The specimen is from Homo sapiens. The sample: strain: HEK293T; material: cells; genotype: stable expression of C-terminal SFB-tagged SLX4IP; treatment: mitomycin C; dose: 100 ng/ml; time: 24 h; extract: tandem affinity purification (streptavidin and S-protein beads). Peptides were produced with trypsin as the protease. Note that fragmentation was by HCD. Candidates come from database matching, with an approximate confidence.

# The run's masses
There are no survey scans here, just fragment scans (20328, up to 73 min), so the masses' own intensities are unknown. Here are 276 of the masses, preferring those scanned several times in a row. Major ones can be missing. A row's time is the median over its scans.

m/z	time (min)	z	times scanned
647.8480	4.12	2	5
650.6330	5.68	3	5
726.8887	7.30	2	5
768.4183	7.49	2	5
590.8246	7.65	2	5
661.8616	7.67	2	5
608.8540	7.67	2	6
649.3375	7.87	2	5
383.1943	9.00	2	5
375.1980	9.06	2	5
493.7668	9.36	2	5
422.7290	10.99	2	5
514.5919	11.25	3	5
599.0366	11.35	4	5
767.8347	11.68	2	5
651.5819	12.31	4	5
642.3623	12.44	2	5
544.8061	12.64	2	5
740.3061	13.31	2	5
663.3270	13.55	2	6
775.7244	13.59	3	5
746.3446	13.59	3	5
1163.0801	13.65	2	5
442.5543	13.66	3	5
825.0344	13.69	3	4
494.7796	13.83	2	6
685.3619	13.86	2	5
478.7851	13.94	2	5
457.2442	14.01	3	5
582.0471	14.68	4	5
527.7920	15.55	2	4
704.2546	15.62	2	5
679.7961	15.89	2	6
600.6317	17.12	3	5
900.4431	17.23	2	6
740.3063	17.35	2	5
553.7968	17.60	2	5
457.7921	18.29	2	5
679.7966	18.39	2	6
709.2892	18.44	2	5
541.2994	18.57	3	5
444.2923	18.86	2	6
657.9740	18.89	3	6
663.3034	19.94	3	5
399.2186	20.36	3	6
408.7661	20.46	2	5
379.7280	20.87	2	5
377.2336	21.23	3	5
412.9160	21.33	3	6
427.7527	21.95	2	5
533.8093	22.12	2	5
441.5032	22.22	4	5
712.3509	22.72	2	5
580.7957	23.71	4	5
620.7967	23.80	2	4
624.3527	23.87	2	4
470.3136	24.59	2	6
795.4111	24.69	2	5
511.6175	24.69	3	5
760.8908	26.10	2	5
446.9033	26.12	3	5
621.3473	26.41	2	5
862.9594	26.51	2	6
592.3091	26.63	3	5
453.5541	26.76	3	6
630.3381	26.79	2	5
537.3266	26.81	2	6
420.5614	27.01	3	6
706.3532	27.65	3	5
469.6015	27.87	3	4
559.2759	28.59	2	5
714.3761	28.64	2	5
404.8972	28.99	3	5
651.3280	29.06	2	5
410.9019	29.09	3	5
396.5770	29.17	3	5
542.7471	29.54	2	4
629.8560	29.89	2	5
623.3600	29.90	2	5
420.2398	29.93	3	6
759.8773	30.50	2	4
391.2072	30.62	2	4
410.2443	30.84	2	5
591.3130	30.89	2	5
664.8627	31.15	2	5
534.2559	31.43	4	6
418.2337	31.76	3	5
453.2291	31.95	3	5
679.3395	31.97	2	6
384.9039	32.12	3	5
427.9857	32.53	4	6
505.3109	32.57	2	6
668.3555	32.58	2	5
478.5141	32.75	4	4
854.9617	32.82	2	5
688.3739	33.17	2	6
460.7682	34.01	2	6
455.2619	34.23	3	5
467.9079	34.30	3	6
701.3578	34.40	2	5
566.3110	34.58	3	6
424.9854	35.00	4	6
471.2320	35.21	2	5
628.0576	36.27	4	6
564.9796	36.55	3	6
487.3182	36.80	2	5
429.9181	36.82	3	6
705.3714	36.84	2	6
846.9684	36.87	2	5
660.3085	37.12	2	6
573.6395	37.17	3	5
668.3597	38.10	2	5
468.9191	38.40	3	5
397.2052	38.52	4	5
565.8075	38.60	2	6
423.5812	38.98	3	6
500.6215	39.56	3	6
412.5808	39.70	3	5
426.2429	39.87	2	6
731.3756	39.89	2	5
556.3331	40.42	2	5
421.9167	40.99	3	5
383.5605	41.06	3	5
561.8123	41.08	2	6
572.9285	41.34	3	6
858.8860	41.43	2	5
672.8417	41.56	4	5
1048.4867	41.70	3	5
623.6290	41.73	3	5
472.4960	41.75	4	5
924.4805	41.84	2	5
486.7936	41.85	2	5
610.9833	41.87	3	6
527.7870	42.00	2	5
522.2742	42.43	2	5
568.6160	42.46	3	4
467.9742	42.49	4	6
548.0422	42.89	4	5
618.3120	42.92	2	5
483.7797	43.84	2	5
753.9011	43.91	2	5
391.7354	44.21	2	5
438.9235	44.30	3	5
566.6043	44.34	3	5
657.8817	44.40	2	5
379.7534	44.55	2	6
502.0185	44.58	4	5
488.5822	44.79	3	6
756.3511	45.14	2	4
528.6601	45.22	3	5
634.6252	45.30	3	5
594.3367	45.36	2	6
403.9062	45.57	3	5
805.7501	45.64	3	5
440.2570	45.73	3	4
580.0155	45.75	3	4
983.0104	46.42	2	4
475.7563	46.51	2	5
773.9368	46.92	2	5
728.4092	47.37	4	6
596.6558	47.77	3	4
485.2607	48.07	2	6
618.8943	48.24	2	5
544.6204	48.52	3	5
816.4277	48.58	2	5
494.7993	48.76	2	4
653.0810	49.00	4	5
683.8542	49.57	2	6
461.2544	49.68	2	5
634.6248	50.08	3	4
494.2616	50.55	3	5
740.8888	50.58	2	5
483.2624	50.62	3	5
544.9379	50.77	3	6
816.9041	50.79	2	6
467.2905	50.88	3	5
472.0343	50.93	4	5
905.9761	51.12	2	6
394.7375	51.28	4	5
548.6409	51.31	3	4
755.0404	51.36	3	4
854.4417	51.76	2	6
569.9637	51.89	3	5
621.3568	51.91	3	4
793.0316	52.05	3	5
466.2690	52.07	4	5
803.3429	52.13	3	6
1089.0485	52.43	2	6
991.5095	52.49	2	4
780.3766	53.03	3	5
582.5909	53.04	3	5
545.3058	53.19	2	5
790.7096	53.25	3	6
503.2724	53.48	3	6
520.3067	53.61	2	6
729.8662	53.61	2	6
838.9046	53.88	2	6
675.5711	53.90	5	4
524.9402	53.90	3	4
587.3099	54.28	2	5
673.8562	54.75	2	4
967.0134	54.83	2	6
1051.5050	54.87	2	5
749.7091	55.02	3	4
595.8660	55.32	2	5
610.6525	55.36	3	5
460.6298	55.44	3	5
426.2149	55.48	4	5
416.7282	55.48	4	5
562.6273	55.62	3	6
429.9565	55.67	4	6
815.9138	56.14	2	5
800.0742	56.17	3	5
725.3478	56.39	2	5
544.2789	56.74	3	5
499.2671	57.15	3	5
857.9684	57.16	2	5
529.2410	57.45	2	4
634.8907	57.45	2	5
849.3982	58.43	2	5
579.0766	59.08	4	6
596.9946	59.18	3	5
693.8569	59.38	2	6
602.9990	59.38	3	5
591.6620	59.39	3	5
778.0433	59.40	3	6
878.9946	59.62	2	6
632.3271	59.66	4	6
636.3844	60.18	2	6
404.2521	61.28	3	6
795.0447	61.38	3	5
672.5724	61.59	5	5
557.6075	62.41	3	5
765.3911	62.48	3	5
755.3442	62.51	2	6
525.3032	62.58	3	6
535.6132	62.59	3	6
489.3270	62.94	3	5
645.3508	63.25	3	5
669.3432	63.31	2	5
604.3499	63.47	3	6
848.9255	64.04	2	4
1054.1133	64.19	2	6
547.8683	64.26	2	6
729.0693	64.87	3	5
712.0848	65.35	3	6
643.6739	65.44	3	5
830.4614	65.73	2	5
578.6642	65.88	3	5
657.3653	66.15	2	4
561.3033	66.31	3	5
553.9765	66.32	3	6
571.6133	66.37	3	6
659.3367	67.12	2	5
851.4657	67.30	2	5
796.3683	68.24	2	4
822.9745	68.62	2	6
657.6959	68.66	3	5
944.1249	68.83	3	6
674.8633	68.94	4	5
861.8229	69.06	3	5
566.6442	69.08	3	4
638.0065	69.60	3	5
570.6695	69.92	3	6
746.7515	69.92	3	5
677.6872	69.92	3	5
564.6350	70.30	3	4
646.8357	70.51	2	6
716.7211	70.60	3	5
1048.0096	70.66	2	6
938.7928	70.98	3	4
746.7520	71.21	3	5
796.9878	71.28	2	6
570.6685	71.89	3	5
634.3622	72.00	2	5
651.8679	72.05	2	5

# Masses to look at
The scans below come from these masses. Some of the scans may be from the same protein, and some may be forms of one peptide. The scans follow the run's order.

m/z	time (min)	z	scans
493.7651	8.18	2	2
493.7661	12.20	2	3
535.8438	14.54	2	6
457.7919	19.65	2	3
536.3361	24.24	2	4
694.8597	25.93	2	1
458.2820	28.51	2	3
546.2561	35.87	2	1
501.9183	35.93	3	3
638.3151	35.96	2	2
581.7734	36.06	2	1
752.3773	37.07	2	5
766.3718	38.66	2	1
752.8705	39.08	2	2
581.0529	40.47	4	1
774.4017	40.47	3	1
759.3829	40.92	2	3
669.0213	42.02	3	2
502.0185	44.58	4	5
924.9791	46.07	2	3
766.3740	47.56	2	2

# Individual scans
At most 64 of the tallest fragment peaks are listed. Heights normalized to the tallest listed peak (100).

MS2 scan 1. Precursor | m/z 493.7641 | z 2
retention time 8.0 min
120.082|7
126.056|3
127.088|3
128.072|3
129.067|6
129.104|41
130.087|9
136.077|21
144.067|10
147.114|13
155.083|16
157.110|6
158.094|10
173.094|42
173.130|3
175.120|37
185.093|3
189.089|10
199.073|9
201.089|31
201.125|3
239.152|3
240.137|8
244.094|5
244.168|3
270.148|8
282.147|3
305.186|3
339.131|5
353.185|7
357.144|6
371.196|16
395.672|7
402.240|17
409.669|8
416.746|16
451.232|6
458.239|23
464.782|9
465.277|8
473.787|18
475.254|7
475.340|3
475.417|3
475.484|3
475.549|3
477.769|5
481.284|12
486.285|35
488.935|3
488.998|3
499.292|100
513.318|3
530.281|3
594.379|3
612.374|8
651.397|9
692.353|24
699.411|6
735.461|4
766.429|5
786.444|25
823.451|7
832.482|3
Marked peaks: 129.10 y1-H2O+, 130.09 y1-NH3+, 147.11 y1+, 173.09 a2+, 185.09 internal PS, 201.09 b2+, 201.13 y2-NH3+, 282.15 internal PPS, 305.19 y3+, 353.19 internal PPSA, 357.14 b4-H2O+, 402.24 y4+, 481.28 y5-H2O+, 499.29 y5+, 612.37 y6+, 699.41 y7+, 786.44 y8+
Possible identities:
#1 AESSLPPSAK - 0.99
From: Protein SLX4IP (SLX4IP, Q5VYV7)

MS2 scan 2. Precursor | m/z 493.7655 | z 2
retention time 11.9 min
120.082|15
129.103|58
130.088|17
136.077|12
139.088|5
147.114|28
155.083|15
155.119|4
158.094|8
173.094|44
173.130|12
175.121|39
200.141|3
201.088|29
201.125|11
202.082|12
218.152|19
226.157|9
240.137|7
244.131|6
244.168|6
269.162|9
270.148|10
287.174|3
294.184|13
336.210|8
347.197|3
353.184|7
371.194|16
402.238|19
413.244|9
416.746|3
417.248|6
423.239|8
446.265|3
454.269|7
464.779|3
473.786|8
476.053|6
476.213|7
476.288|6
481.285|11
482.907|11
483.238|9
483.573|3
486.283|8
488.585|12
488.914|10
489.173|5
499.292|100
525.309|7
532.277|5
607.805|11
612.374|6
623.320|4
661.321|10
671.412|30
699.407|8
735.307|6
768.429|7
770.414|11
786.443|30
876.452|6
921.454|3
Same precursor as scan 1, but 4 min later. The peaks in common include scan 1's b2+, y1+, y4+, y5+, y6+, y7+ and y8+.
Marked peaks: 129.10 y1-H2O+, 130.09 y1-NH3+, 147.11 y1+, 173.09 a2+, 200.14 y2-H2O+, 201.09 b2+, 201.13 y2-NH3+, 218.15 y2+, 287.17 y3-H2O+, 353.18 internal PPSA, 402.24 y4+, 481.29 y5-H2O+, 499.29 y5+, 612.37 y6+, 699.41 y7+, 768.43 y8-H2O+, 786.44 y8+
Possible identities:
#1 AESSLPPSAK - 0.99
From: Protein SLX4IP (SLX4IP, Q5VYV7)

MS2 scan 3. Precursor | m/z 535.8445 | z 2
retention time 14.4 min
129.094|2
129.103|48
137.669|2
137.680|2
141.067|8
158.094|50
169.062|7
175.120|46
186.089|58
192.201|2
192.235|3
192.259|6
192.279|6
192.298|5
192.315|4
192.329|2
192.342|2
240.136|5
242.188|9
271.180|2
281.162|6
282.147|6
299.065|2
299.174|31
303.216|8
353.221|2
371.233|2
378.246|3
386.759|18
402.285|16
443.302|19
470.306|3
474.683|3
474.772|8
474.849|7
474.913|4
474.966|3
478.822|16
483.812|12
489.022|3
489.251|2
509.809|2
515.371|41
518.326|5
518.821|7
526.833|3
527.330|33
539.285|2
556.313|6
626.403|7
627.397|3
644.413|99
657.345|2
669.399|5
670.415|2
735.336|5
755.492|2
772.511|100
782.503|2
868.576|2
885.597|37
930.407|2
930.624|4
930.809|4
Marked peaks: 158.09 a2+, 169.06 b2-NH3+, 175.12 y1+, 186.09 b2+, 242.19 internal LK, 271.18 a3+, 281.16 b3-H2O+, 282.15 b3-NH3+, 299.17 b3+, 303.22 y2+, 353.22 internal LKE-H2O, 371.23 internal LKE, 378.25 y6-NH3++, 386.76 y6++, 402.29 y3+, 443.30 y7++, 470.31 y8-NH3++, 478.82 y8++, 515.37 y4+, 526.83 precursor-H2O++, 527.33 precursor-NH3++, 539.29 b5-NH3+, 556.31 b5+, 626.40 y5-H2O+, 644.41 y5+, 669.40 b6+, 772.51 y6+, 868.58 y7-NH3+, 885.60 y7+
Possible identities:
#1 NALKEIVKR - 0.99
From: Protein SLX4IP (SLX4IP, Q5VYV7)

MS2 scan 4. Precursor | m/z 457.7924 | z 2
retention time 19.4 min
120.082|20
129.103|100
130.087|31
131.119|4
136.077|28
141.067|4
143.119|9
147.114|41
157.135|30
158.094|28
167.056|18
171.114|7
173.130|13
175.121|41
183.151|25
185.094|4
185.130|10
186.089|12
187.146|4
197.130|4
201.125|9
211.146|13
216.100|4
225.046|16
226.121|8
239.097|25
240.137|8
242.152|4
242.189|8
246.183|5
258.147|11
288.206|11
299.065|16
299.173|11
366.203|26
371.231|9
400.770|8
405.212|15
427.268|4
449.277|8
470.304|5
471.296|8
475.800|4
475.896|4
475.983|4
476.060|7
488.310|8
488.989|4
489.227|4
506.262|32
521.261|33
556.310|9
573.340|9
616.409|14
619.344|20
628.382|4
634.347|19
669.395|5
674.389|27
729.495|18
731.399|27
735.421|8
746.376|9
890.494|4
Against scan 3, the neutral mass is about 156.10 Da lighter. Shared peaks include that scan's b2+, b3+, b5+ and b6+. Moved by the same mass: that scan's y2+ to 147.11 (y1+ here), y3+ to 246.18 (y2+ here), y5+ to 488.31 (y4+ here), y6+ to 616.41 (y5+ here), y7+ to 729.50 (y6+ here).
Marked peaks: 129.10 y1-H2O+, 130.09 y1-NH3+, 147.11 y1+, 158.09 a2+, 186.09 b2+, 246.18 y2+, 299.17 b3+, 371.23 internal LKE, 400.77 y7++, 427.27 b4+, 449.28 precursor-NH3++, 470.30 y4-H2O+, 488.31 y4+, 556.31 b5+, 616.41 y5+, 669.40 b6+, 729.50 y6+
Possible identities:
#1 NALKEIVK - 0.99
From: Protein SLX4IP (SLX4IP, Q5VYV7)

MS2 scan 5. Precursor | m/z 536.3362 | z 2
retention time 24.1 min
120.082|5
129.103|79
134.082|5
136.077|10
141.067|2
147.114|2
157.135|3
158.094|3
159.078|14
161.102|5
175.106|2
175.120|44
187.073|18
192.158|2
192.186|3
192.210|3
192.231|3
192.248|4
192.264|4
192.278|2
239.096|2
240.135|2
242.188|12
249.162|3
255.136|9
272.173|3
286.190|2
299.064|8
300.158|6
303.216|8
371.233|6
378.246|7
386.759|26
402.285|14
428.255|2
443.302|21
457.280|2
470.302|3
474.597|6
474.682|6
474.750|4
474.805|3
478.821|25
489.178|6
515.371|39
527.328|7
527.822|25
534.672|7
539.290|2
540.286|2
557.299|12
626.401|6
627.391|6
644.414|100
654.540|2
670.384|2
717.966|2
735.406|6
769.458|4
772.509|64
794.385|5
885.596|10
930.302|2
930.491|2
Relative to scan 3, this peptide measures about 0.98 Da heavier. Recurring here: scan 3's y3+, y4+, y5+, y6+, y6++, y7+, y7++ and y8++. Moved by the same mass: scan 3's b2+ to 187.07, b3+ to 300.16, b5+ to 557.30, b6+ to 670.38.
Marked peaks: 158.09 y1-NH3+, 159.08 a2+, 175.12 y1+, 187.07 b2+, 242.19 internal LK, 286.19 y2-NH3+, 300.16 b3+, 303.22 y2+, 371.23 internal LKE, 378.25 y6-NH3++, 386.76 y6++, 402.29 y3+, 428.26 b4+, 443.30 y7++, 470.30 y8-NH3++, 478.82 y8++, 515.37 y4+, 527.33 precursor-H2O++, 527.82 precursor-NH3++, 539.29 b5-H2O+, 557.30 b5+, 626.40 y5-H2O+, 627.39 y5-NH3+, 644.41 y5+, 670.38 b6+, 769.46 b7+, 772.51 y6+, 885.60 y7+
Possible identities:
#1 N(+0.98)ALKEIVKR - 0.99
From: Protein SLX4IP (SLX4IP, Q5VYV7)

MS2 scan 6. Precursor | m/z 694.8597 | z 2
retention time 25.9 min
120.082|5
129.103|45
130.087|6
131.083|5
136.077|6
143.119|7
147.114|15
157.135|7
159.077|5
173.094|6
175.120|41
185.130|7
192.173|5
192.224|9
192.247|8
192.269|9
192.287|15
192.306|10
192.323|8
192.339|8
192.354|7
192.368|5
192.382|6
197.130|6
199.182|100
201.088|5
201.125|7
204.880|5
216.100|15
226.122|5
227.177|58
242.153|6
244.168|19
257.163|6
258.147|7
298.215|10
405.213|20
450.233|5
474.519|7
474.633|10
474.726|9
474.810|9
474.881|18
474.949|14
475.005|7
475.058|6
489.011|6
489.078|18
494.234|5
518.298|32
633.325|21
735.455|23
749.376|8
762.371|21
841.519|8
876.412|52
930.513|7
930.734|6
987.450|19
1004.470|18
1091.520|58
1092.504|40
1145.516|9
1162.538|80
Marked peaks: 131.08 internal AS-CO, 157.14 internal LA-CO, 159.08 internal AS, 175.12 y1+, 185.13 internal LA, 199.18 a2+, 216.10 internal SQ, 227.18 b2+, 298.22 b3+, 405.21 y3+, 518.30 y4+, 633.33 y5+, 762.37 y6+, 876.41 y7+, 987.45 y8-NH3+, 1004.47 y8+, 1145.52 y10-NH3+, 1162.54 y10+
Possible identities:
#1 LLASQNEDLTER - 0.99
From: Protein SLX4IP (SLX4IP, Q5VYV7)

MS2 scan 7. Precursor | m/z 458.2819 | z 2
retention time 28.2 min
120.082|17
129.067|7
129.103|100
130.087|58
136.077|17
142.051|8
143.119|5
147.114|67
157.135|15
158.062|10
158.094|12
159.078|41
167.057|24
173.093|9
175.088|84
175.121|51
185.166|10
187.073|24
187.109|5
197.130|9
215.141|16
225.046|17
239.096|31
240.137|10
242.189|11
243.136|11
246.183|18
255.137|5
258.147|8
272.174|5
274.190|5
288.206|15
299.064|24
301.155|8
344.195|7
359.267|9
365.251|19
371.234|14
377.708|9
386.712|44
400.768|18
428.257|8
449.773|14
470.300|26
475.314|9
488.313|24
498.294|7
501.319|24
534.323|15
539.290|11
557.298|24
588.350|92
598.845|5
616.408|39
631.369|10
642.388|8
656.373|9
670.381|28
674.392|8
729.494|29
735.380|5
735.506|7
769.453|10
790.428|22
Compared with scan 4, the neutral mass is about 0.98 Da heavier. Shared peaks include scan 4's y1+, y2+, y4+, y5+, y6+ and y7++. Shifted by that mass: that scan's b2+ to 187.07, b4+ to 428.26, b5+ to 557.30, b6+ to 670.38.
Marked peaks: 129.10 y1-H2O+, 130.09 y1-NH3+, 147.11 y1+, 159.08 a2+, 187.07 b2+, 246.18 y2+, 359.27 y3+, 365.25 y6++, 371.23 internal LKE, 400.77 y7++, 428.26 b4+, 449.77 precursor-NH3++, 470.30 y4-H2O+, 488.31 y4+, 539.29 b5-H2O+, 557.30 b5+, 616.41 y5+, 642.39 a6+, 670.38 b6+, 729.49 y6+, 769.45 b7+
Possible identities:
#1 N(+0.98)ALKEIVK - 0.99
From: Protein SLX4IP (SLX4IP, Q5VYV7)

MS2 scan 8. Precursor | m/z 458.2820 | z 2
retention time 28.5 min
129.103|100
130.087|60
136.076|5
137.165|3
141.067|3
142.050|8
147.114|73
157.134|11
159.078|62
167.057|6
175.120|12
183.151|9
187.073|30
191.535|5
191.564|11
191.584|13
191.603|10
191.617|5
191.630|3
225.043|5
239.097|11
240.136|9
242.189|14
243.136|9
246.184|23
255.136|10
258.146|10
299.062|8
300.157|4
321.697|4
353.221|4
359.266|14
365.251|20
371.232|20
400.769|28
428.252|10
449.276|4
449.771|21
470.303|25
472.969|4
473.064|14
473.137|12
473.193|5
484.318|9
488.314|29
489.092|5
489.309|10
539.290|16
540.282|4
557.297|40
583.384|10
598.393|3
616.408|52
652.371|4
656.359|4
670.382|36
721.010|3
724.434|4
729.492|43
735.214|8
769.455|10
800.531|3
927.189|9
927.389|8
The same precursor as scan 7 and at about the same time. Recurring here: scan 7's y1+, y2+, y3+, y4+, y5+, y6+, y6++ and y7++.
Marked peaks: 129.10 y1-H2O+, 130.09 y1-NH3+, 147.11 y1+, 159.08 a2+, 187.07 b2+, 240.14 internal KE-H2O, 242.19 internal LK, 243.14 internal EI, 246.18 y2+, 258.15 internal KE, 300.16 b3+, 353.22 internal LKE-H2O, 359.27 y3+, 365.25 y6++, 371.23 internal LKE, 400.77 y7++, 428.25 b4+, 449.28 precursor-H2O++, 449.77 precursor-NH3++, 470.30 y4-H2O+, 484.32 internal LKEI, 488.31 y4+, 539.29 b5-H2O+, 557.30 b5+, 598.39 y5-H2O+, 616.41 y5+, 652.37 b6-H2O+, 670.38 b6+, 729.49 y6+, 769.46 b7+, 800.53 y7+
Possible identities:
#1 N(+0.98)ALKEIVK - 0.99
From: Protein SLX4IP (SLX4IP, Q5VYV7)

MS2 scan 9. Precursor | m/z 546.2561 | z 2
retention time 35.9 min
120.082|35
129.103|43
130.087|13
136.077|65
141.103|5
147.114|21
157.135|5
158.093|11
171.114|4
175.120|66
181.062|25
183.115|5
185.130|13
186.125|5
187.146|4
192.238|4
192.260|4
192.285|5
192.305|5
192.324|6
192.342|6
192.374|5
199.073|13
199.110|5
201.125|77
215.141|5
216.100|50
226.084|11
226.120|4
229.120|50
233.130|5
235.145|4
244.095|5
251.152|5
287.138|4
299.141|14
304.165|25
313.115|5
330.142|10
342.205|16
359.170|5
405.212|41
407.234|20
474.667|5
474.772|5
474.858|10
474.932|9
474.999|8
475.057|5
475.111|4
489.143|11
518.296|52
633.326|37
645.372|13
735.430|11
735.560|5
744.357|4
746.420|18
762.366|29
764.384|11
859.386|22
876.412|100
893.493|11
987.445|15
Compared with scan 6, the neutral mass is about 297.21 Da lighter. Recurring here: that scan's y1+, y3+, y4+, y5+, y6+ and y7+.
Marked peaks: 158.09 y1-NH3+, 175.12 y1+, 187.15 internal LT-CO, 199.07 b2-NH3+, 201.13 internal DL-CO, 215.14 internal LT, 216.10 b2+, 226.08 internal NE-H2O, 229.12 internal DL, 244.10 internal NE, 287.14 y2-NH3+, 304.17 y2+, 313.12 b3-NH3+, 330.14 b3+, 405.21 y3+, 518.30 y4+, 633.33 y5+, 744.36 y6-H2O+, 762.37 y6+, 859.39 y7-NH3+, 876.41 y7+, 987.45 y8-NH3+
Possible identities:
#1 SQNEDLTER - 0.99
From: Protein SLX4IP (SLX4IP, Q5VYV7)

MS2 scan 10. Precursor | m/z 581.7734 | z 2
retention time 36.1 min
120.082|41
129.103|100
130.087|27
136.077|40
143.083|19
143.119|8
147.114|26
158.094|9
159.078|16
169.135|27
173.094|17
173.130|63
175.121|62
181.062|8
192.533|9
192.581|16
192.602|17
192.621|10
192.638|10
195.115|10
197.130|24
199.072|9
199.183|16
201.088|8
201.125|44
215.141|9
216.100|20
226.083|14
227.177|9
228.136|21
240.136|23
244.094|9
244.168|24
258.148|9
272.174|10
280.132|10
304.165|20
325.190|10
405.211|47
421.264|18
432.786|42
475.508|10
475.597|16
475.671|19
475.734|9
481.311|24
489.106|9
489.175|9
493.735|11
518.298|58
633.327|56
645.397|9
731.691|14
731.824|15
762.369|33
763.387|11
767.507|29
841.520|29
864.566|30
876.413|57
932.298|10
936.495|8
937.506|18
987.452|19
Compared with scan 9, the neutral mass is about 71.03 Da heavier. The peaks in common include scan 9's y1+, y2+, y3+, y4+, y5+, y6+ and y7+.
Marked peaks: 158.09 y1-NH3+, 159.08 b2+, 175.12 y1+, 304.17 y2+, 405.21 y3+, 493.74 y8-H2O++, 518.30 y4+, 633.33 y5+, 762.37 y6+, 876.41 y7+, 987.45 y8-NH3+
Possible identities:
#1 ASQNEDLTER - 0.99
From: Protein SLX4IP (SLX4IP, Q5VYV7)

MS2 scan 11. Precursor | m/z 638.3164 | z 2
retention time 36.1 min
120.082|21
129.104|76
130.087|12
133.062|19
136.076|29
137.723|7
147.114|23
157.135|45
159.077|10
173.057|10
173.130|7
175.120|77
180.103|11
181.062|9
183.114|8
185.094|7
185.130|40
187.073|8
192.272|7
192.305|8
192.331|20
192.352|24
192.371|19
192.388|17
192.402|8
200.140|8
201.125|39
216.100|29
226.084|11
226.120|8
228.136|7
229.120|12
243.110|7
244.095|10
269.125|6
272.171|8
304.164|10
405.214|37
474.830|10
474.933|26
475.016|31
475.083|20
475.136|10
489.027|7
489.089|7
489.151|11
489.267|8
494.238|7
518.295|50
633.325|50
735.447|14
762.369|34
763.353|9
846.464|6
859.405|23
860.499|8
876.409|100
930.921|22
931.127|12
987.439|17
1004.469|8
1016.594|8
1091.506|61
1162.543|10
Against scan 10, the neutral mass is about 113.09 Da heavier. Recurring here: that scan's y1+, y2+, y3+, y4+, y5+, y6+ and y7+.
Marked peaks: 157.14 a2+, 159.08 internal AS, 175.12 y1+, 185.13 b2+, 201.13 internal DL-CO, 216.10 internal SQ, 226.08 internal NE-H2O, 229.12 internal DL, 243.11 internal QN, 244.10 internal NE, 304.16 y2+, 405.21 y3+, 518.30 y4+, 633.33 y5+, 762.37 y6+, 876.41 y7+, 987.44 y8-NH3+, 1004.47 y8+, 1091.51 y9+, 1162.54 y10+
Possible identities:
#1 LASQNEDLTER - 0.99
From: Protein SLX4IP (SLX4IP, Q5VYV7)

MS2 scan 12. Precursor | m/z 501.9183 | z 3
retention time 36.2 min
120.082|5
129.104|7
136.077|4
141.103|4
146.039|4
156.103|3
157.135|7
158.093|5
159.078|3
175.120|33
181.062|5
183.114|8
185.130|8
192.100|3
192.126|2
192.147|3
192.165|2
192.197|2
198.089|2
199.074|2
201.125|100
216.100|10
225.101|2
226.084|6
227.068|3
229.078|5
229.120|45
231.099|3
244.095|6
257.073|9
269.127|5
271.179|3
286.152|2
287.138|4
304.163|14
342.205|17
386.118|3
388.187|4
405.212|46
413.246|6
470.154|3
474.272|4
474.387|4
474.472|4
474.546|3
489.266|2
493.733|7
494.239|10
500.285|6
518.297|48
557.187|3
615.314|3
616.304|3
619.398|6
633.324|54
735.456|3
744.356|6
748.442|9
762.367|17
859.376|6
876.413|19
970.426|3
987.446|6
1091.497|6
Against scan 6, the neutral mass is about 115.03 Da heavier. Recurring here: scan 6's y1+, y3+, y4+, y5+, y6+ and y7+. Moved by the same mass: that scan's b2+ to 342.21 (b3+ here), b3+ to 413.25 (b4+ here).
Marked peaks: 157.14 internal LA-CO, 158.09 y1-NH3+, 159.08 internal AS, 175.12 y1+, 185.13 internal LA, 198.09 internal SQ-H2O, 201.13 a2+, 216.10 internal SQ, 226.08 internal NE-H2O, 229.12 b2+, 231.10 internal TE, 244.10 internal NE, 286.15 y2-H2O+, 287.14 y2-NH3+, 304.16 y2+, 342.21 b3+, 388.19 y3-NH3+, 405.21 y3+, 413.25 b4+, 493.73 y8-H2O++, 500.29 y4-H2O+, 518.30 y4+, 615.31 y5-H2O+, 616.30 y5-NH3+, 633.32 y5+, 744.36 y6-H2O+, 762.37 y6+, 876.41 y7+, 987.45 y8-NH3+, 1091.50 y9+
Possible identities:
#1 DLLASQNEDLTER - 0.99
From: Protein SLX4IP (SLX4IP, Q5VYV7)

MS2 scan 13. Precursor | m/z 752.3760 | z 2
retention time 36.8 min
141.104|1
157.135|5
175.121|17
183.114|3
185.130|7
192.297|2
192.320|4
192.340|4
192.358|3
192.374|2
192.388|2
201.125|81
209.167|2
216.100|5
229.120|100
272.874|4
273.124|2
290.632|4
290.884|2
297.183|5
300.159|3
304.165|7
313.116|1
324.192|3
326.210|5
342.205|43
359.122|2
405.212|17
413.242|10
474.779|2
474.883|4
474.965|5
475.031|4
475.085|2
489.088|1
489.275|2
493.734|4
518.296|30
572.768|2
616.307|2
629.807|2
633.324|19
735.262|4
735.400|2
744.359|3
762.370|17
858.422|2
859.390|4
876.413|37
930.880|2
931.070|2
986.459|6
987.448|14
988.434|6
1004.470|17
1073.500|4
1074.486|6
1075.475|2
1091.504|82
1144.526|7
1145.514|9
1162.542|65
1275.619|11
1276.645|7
The same neutral mass as scan 12, in a different charge state. Shared peaks include that scan's y1+, y2+, y3+, y4+, y5+, y6+, y7+ and y9+.
Marked peaks: 157.14 internal LA-CO, 175.12 y1+, 185.13 internal LA, 201.13 a2+, 216.10 internal SQ, 229.12 b2+, 304.17 y2+, 324.19 b3-H2O+, 342.21 b3+, 359.12 internal NED, 405.21 y3+, 413.24 b4+, 493.73 y8-H2O++, 518.30 y4+, 572.77 y10-H2O++, 629.81 y11-NH3++, 633.32 y5+, 744.36 y6-H2O+, 762.37 y6+, 859.39 y7-NH3+, 876.41 y7+, 986.46 b9+, 987.45 y8-NH3+, 1004.47 y8+, 1073.50 y9-H2O+, 1074.49 y9-NH3+, 1091.50 y9+, 1144.53 y10-H2O+, 1145.51 y10-NH3+, 1162.54 y10+, 1275.62 y11+
Possible identities:
#1 DLLASQNEDLTER - 0.99
From: Protein SLX4IP (SLX4IP, Q5VYV7)

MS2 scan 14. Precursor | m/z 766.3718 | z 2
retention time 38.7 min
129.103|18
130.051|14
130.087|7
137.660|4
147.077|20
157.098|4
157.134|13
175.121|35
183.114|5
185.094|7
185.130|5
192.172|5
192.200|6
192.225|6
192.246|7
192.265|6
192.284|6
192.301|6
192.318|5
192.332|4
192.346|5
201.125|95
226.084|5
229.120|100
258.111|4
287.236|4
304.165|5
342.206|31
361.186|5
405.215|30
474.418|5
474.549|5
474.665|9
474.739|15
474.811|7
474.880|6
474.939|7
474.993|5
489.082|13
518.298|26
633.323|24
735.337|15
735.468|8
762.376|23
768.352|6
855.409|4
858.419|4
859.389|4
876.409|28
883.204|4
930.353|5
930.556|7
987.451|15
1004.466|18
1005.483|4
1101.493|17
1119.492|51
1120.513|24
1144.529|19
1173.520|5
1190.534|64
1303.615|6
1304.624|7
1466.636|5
Against scan 13, the neutral mass is about 27.99 Da heavier. Shared peaks include that scan's y1+, y2+, y3+, y4+, y5+, y6+, y7+ and y8+. Moved by the same mass: scan 13's y9+ to 1119.49, y10+ to 1190.53, y11+ to 1303.62.
Marked peaks: 157.13 internal LA-CO, 175.12 y1+, 185.13 internal LA, 201.13 a2+, 229.12 b2+, 304.17 y2+, 342.21 b3+, 405.22 y3+, 518.30 y4+, 633.32 y5+, 762.38 y6+, 859.39 y7-NH3+, 876.41 y7+, 987.45 y8-NH3+, 1004.47 y8+, 1101.49 y9-H2O+, 1119.49 y9+, 1173.52 y10-NH3+, 1190.53 y10+, 1303.62 y11+, 1304.62 y11+ isotope
Possible identities:
#1 DLLAS(+27.99)QNEDLTER - 0.90
From: Protein SLX4IP (SLX4IP, Q5VYV7)

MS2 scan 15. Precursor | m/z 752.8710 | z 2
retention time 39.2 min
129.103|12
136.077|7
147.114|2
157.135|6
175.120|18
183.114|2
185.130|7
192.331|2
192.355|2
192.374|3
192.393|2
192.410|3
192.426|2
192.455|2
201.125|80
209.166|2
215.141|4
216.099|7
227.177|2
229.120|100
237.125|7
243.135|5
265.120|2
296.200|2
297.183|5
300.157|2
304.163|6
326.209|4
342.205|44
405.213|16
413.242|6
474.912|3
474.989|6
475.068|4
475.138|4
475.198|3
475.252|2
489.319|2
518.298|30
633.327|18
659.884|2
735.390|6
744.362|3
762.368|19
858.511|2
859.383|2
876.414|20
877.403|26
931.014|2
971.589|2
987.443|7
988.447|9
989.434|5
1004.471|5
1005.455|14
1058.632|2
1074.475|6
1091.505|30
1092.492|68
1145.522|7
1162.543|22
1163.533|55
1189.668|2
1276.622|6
Compared with scan 13, the neutral mass is about 0.99 Da heavier. Recurring here: scan 13's b3+, b4+, y1+, y2+, y3+, y4+, y5+ and y6+. Shifted by that mass: scan 13's b9+ to 987.44, y7+ to 877.40, y8+ to 1005.46, y9+ to 1092.49, y10+ to 1163.53.
Marked peaks: 157.14 internal LA-CO, 175.12 y1+, 185.13 internal LA, 201.13 a2+, 215.14 internal LT, 216.10 internal SQ, 227.18 internal LL, 229.12 b2+, 304.16 y2+, 342.21 b3+, 405.21 y3+, 413.24 b4+, 518.30 y4+, 633.33 y5+, 744.36 y6-H2O+, 762.37 y6+, 859.38 y7-H2O+, 877.40 y7+, 987.44 b9+, 1005.46 y8+, 1074.48 y9-H2O+, 1092.49 y9+, 1145.52 y10-H2O+, 1163.53 y10+, 1276.62 y11+
Possible identities:
#1 DLLASQN(+0.98)EDLTER - 0.80
#2 DLLASQ(+0.98)NEDLTER - 0.15
Localization is not certain.
From: Protein SLX4IP (SLX4IP, Q5VYV7)

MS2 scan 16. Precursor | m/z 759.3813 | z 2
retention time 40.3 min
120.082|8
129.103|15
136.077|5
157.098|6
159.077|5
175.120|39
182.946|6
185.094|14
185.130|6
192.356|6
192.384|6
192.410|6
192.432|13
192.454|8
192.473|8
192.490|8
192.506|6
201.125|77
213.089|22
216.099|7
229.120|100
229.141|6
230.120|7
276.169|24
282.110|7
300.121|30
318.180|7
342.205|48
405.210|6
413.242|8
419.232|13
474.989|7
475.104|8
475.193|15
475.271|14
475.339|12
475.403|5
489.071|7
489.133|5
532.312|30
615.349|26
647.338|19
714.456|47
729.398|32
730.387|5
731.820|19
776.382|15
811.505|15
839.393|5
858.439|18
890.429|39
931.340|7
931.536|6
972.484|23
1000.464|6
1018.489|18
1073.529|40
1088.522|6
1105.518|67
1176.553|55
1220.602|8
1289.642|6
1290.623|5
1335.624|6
Compared with scan 13, this peptide measures about 14.01 Da heavier. The peaks in common include that scan's b2+, b3+, b4+ and y1+. Shifted by that mass: that scan's y2+ to 318.18, y3+ to 419.23, y4+ to 532.31, y5+ to 647.34, y6+ to 776.38.
Marked peaks: 159.08 internal AS, 175.12 y1+, 185.13 internal LA, 201.13 a2+, 216.10 internal SQ, 229.12 b2+, 318.18 y2+, 342.21 b3+, 413.24 b4+, 419.23 y3+, 532.31 y4+, 647.34 y5+, 776.38 y6+, 890.43 y7+, 1018.49 y8+, 1105.52 y9+, 1176.55 y10+, 1289.64 y11+
Possible identities:
#1 DLLASQNEDLTE(+14.02)R - 0.90
From: Protein SLX4IP (SLX4IP, Q5VYV7)

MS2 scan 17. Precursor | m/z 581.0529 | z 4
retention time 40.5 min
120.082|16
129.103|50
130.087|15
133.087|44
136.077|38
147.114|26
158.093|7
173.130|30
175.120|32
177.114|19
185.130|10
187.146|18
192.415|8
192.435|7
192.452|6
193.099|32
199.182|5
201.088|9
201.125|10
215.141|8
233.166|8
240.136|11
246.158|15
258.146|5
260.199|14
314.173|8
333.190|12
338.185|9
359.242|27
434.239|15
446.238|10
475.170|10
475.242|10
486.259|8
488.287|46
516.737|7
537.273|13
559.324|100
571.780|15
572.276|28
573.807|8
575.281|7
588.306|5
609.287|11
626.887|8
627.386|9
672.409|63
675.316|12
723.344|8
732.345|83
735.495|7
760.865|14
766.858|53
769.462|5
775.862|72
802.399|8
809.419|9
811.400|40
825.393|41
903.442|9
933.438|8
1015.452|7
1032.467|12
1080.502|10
Marked peaks: 158.09 y1-NH3+, 173.13 internal TV-CO, 175.12 y1+, 185.13 internal IA, 201.09 internal AE, 201.13 internal TV, 246.16 y2+, 314.17 internal IAE, 359.24 y3+, 488.29 y4+, 537.27 b9++, 559.32 y5+, 672.41 y6+, 723.34 b13-H2O++, 732.35 b13++, 766.86 b14-H2O++, 775.86 b14++, 825.39 b15++
Possible identities:
#1 SQTRRDTVETSSDSVIAEIAR - 0.90
From: Protein SLX4IP (SLX4IP, Q5VYV7)

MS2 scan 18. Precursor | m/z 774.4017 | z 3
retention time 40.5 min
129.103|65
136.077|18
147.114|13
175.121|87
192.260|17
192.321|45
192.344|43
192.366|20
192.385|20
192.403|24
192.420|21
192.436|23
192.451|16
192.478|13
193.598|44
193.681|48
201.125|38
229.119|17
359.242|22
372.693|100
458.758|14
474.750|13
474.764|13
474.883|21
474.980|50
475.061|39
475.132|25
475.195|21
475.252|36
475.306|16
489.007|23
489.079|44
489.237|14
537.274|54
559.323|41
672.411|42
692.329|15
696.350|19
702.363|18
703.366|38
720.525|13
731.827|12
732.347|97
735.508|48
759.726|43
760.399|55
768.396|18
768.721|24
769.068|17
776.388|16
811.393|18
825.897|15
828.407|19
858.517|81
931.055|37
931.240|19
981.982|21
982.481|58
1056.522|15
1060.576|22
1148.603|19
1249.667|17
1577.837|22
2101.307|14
The same neutral mass as scan 17, in a different charge state and at about the same time. The peaks in common include that scan's b9++, b13++, y1+, y3+, y5+ and y6+.
Marked peaks: 175.12 y1+, 359.24 y3+, 372.69 b6++, 537.27 b9++, 559.32 y5+, 672.41 y6+, 732.35 b13++, 768.40 precursor-H2O+++, 768.72 precursor-NH3+++, 828.41 b7-NH3+, 858.52 y8+, 981.98 b18++, 1056.52 b9-NH3+, 1060.58 y10+, 1577.84 y15+
Possible identities:
#1 SQTRRDTVETSSDSVIAEIAR - 0.90
From: Protein SLX4IP (SLX4IP, Q5VYV7)

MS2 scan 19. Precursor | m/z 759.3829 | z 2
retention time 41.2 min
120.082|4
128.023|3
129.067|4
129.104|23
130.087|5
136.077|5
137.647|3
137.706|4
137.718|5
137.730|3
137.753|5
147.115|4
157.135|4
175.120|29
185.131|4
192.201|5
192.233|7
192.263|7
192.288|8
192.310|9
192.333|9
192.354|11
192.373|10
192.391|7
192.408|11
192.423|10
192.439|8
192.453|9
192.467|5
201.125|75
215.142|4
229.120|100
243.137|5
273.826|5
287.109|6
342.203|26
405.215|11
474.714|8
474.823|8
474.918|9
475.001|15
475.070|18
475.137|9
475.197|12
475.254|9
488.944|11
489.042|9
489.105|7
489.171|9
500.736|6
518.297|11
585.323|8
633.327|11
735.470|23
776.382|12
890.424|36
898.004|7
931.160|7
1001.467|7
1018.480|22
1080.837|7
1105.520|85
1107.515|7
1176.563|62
Same precursor as scan 16. A modification may sit on another residue here, which would move the fragments between the two sites. Recurring here: scan 16's b2+, b3+, y1+, y6+, y7+, y8+, y9+ and y10+.
Marked peaks: 157.14 internal LA-CO, 175.12 y1+, 185.13 internal LA, 201.13 a2+, 215.14 internal LT, 229.12 b2+, 342.20 b3+, 405.22 y3+, 500.74 y8-H2O++, 518.30 y4+, 633.33 y5+, 776.38 y6+, 890.42 y7+, 1001.47 y8-NH3+, 1018.48 y8+, 1105.52 y9+, 1176.56 y10+
Possible identities:
#1 DLLASQNE(+14.02)DLTER - 0.90
From: Protein SLX4IP (SLX4IP, Q5VYV7)

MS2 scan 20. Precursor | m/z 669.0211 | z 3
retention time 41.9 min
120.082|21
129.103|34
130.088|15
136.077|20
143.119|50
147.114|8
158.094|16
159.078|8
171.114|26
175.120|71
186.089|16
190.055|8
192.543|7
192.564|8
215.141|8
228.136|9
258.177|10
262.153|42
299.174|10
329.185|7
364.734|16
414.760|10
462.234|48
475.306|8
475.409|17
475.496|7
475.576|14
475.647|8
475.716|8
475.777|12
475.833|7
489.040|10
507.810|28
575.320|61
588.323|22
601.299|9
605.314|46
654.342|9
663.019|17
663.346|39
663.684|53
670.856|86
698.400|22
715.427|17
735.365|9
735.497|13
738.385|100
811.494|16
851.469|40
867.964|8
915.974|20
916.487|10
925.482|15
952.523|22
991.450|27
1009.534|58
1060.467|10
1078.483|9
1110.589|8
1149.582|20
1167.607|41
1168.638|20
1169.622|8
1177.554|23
Marked peaks: 158.09 y1-NH3+, 175.12 y1+, 258.18 y4++, 414.76 y7++, 507.81 y9++, 601.30 b5+, 663.02 precursor-H2O+++, 663.35 precursor-NH3+++, 663.68 precursor-NH3+++ isotope, 698.40 y6-NH3+, 715.43 y6+, 811.49 y7-NH3+, 915.97 b17++, 991.45 b9+, 1060.47 b10-H2O+, 1078.48 b10+, 1177.55 b11+
Possible identities:
#1 RDTVETSSDSVIAEIARR - 0.90
From: Protein SLX4IP (SLX4IP, Q5VYV7)

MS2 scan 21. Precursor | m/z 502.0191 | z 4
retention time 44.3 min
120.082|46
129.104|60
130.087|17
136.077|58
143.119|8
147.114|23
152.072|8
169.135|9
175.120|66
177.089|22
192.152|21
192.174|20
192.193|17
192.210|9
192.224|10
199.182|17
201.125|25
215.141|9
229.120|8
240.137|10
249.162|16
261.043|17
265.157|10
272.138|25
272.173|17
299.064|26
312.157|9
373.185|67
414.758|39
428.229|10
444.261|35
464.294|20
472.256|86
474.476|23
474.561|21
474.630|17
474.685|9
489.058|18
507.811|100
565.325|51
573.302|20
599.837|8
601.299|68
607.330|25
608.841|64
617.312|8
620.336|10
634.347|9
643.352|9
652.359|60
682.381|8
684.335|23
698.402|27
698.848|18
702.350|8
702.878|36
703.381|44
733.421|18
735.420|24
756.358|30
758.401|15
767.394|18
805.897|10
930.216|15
Same neutral mass as scan 20, at another charge, but 2 min later. The peaks in common include that scan's b5+, y1+, y7++ and y9++.
Marked peaks: 175.12 y1+, 201.13 internal TV, 229.12 internal VE, 272.14 b2+, 373.19 b3+, 414.76 y7++, 444.26 a4+, 464.29 y8++, 472.26 b4+, 507.81 y9++, 565.33 y10++, 573.30 a5+, 599.84 y11-H2O++, 601.30 b5+, 608.84 y11++, 643.35 y12-H2O++, 652.36 y12++, 684.34 b6-H2O+, 698.40 y6-NH3+, 702.35 b6+, 702.88 y13++, 703.38 y13++ isotope, 758.40 y14-H2O++
Possible identities:
#1 RDTVETSSDSVIAEIARR - 0.99
From: Protein SLX4IP (SLX4IP, Q5VYV7)

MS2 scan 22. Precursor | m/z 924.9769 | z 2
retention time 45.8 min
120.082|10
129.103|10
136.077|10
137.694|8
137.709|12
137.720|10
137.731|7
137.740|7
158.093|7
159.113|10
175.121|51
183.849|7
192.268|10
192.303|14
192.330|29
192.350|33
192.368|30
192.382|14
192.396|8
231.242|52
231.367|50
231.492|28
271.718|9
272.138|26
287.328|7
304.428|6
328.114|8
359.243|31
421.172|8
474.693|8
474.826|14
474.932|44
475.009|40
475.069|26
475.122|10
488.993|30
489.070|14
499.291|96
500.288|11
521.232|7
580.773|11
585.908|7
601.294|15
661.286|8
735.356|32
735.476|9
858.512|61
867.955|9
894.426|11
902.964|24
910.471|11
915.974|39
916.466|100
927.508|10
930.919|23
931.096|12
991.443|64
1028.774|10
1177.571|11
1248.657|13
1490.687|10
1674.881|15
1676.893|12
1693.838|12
Relative to scan 20, this peptide measures about 156.10 Da lighter. The peaks in common include scan 20's b5+, b9+ and y1+.
Marked peaks: 158.09 y1-NH3+, 175.12 y1+, 272.14 b2+, 359.24 y3+, 601.29 b5+, 858.51 y8+, 915.97 precursor-H2O++, 916.47 precursor-NH3++, 991.44 b9+, 1248.66 y12+
Possible identities:
#1 RDTVETSSDSVIAEIAR - 0.90
From: Protein SLX4IP (SLX4IP, Q5VYV7)

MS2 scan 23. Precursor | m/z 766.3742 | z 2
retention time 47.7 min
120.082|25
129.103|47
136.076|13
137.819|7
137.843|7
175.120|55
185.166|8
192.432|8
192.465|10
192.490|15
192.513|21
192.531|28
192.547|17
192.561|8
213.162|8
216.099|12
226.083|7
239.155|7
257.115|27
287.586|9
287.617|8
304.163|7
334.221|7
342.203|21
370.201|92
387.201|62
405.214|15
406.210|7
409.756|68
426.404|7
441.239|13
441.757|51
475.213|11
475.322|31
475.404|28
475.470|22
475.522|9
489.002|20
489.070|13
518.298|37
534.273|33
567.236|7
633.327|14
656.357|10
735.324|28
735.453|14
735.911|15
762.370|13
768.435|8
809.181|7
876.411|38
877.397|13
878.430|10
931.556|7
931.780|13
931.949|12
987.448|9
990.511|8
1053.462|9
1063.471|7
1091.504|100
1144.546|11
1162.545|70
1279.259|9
Same precursor as scan 14, but 9 min later. A modification may sit on another residue here, which would move the fragments between the two sites. Shared peaks include that scan's y1+, y2+, y3+, y4+, y5+, y6+ and y7+.
Marked peaks: 175.12 y1+, 216.10 internal SQ, 257.12 b2+, 304.16 y2+, 342.20 a3+, 370.20 b3+, 387.20 y3-H2O+, 405.21 y3+, 441.24 b4+, 518.30 y4+, 633.33 y5+, 762.37 y6+, 876.41 y7+, 987.45 y8-NH3+, 1091.50 y9+, 1162.55 y10+
Possible identities:
#1 (+27.99)-DLLASQNEDLTER - 0.90
From: Protein SLX4IP (SLX4IP, Q5VYV7)

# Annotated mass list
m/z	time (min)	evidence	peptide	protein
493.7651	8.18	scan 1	AESSLPPSAK	SLX4IP
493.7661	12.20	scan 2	AESSLPPSAK	SLX4IP
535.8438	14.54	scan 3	NALKEIVKR	SLX4IP
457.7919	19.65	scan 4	NALKEIVK	SLX4IP
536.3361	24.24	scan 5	N(+0.98)ALKEIVKR	SLX4IP
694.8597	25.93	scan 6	LLASQNEDLTER	SLX4IP
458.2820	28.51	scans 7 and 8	N(+0.98)ALKEIVK	SLX4IP
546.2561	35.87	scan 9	SQNEDLTER	SLX4IP
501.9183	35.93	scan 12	DLLASQNEDLTER	SLX4IP
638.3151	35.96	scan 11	LASQNEDLTER	SLX4IP
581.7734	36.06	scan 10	ASQNEDLTER	SLX4IP
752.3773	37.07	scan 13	DLLASQNEDLTER	SLX4IP
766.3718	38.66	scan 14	DLLAS(+27.99)QNEDLTER	SLX4IP
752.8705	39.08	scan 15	DLLASQN(+0.98)EDLTER (site uncertain)	SLX4IP
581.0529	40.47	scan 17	SQTRRDTVETSSDSVIAEIAR	SLX4IP
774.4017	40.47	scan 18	SQTRRDTVETSSDSVIAEIAR	SLX4IP
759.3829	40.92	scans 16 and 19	DLLASQNEDLTE(+14.02)R	SLX4IP
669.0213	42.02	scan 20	RDTVETSSDSVIAEIARR	SLX4IP
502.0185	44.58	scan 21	RDTVETSSDSVIAEIARR	SLX4IP
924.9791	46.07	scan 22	RDTVETSSDSVIAEIAR	SLX4IP
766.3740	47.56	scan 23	(+27.99)-DLLASQNEDLTER	SLX4IP

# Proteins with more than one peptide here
- Scans 1, 2, 3, 4, 5, 6, 7, 8, 9, 10, 11, 12, 13, 14, 15, 16, 17, 18, 19, 20, 21, 22 and 23: 11 peptides of Protein SLX4IP (SLX4IP, Q5VYV7). These scans cover residues 126-138, 151-160, 164-172 and 183-204 of its 408 residues.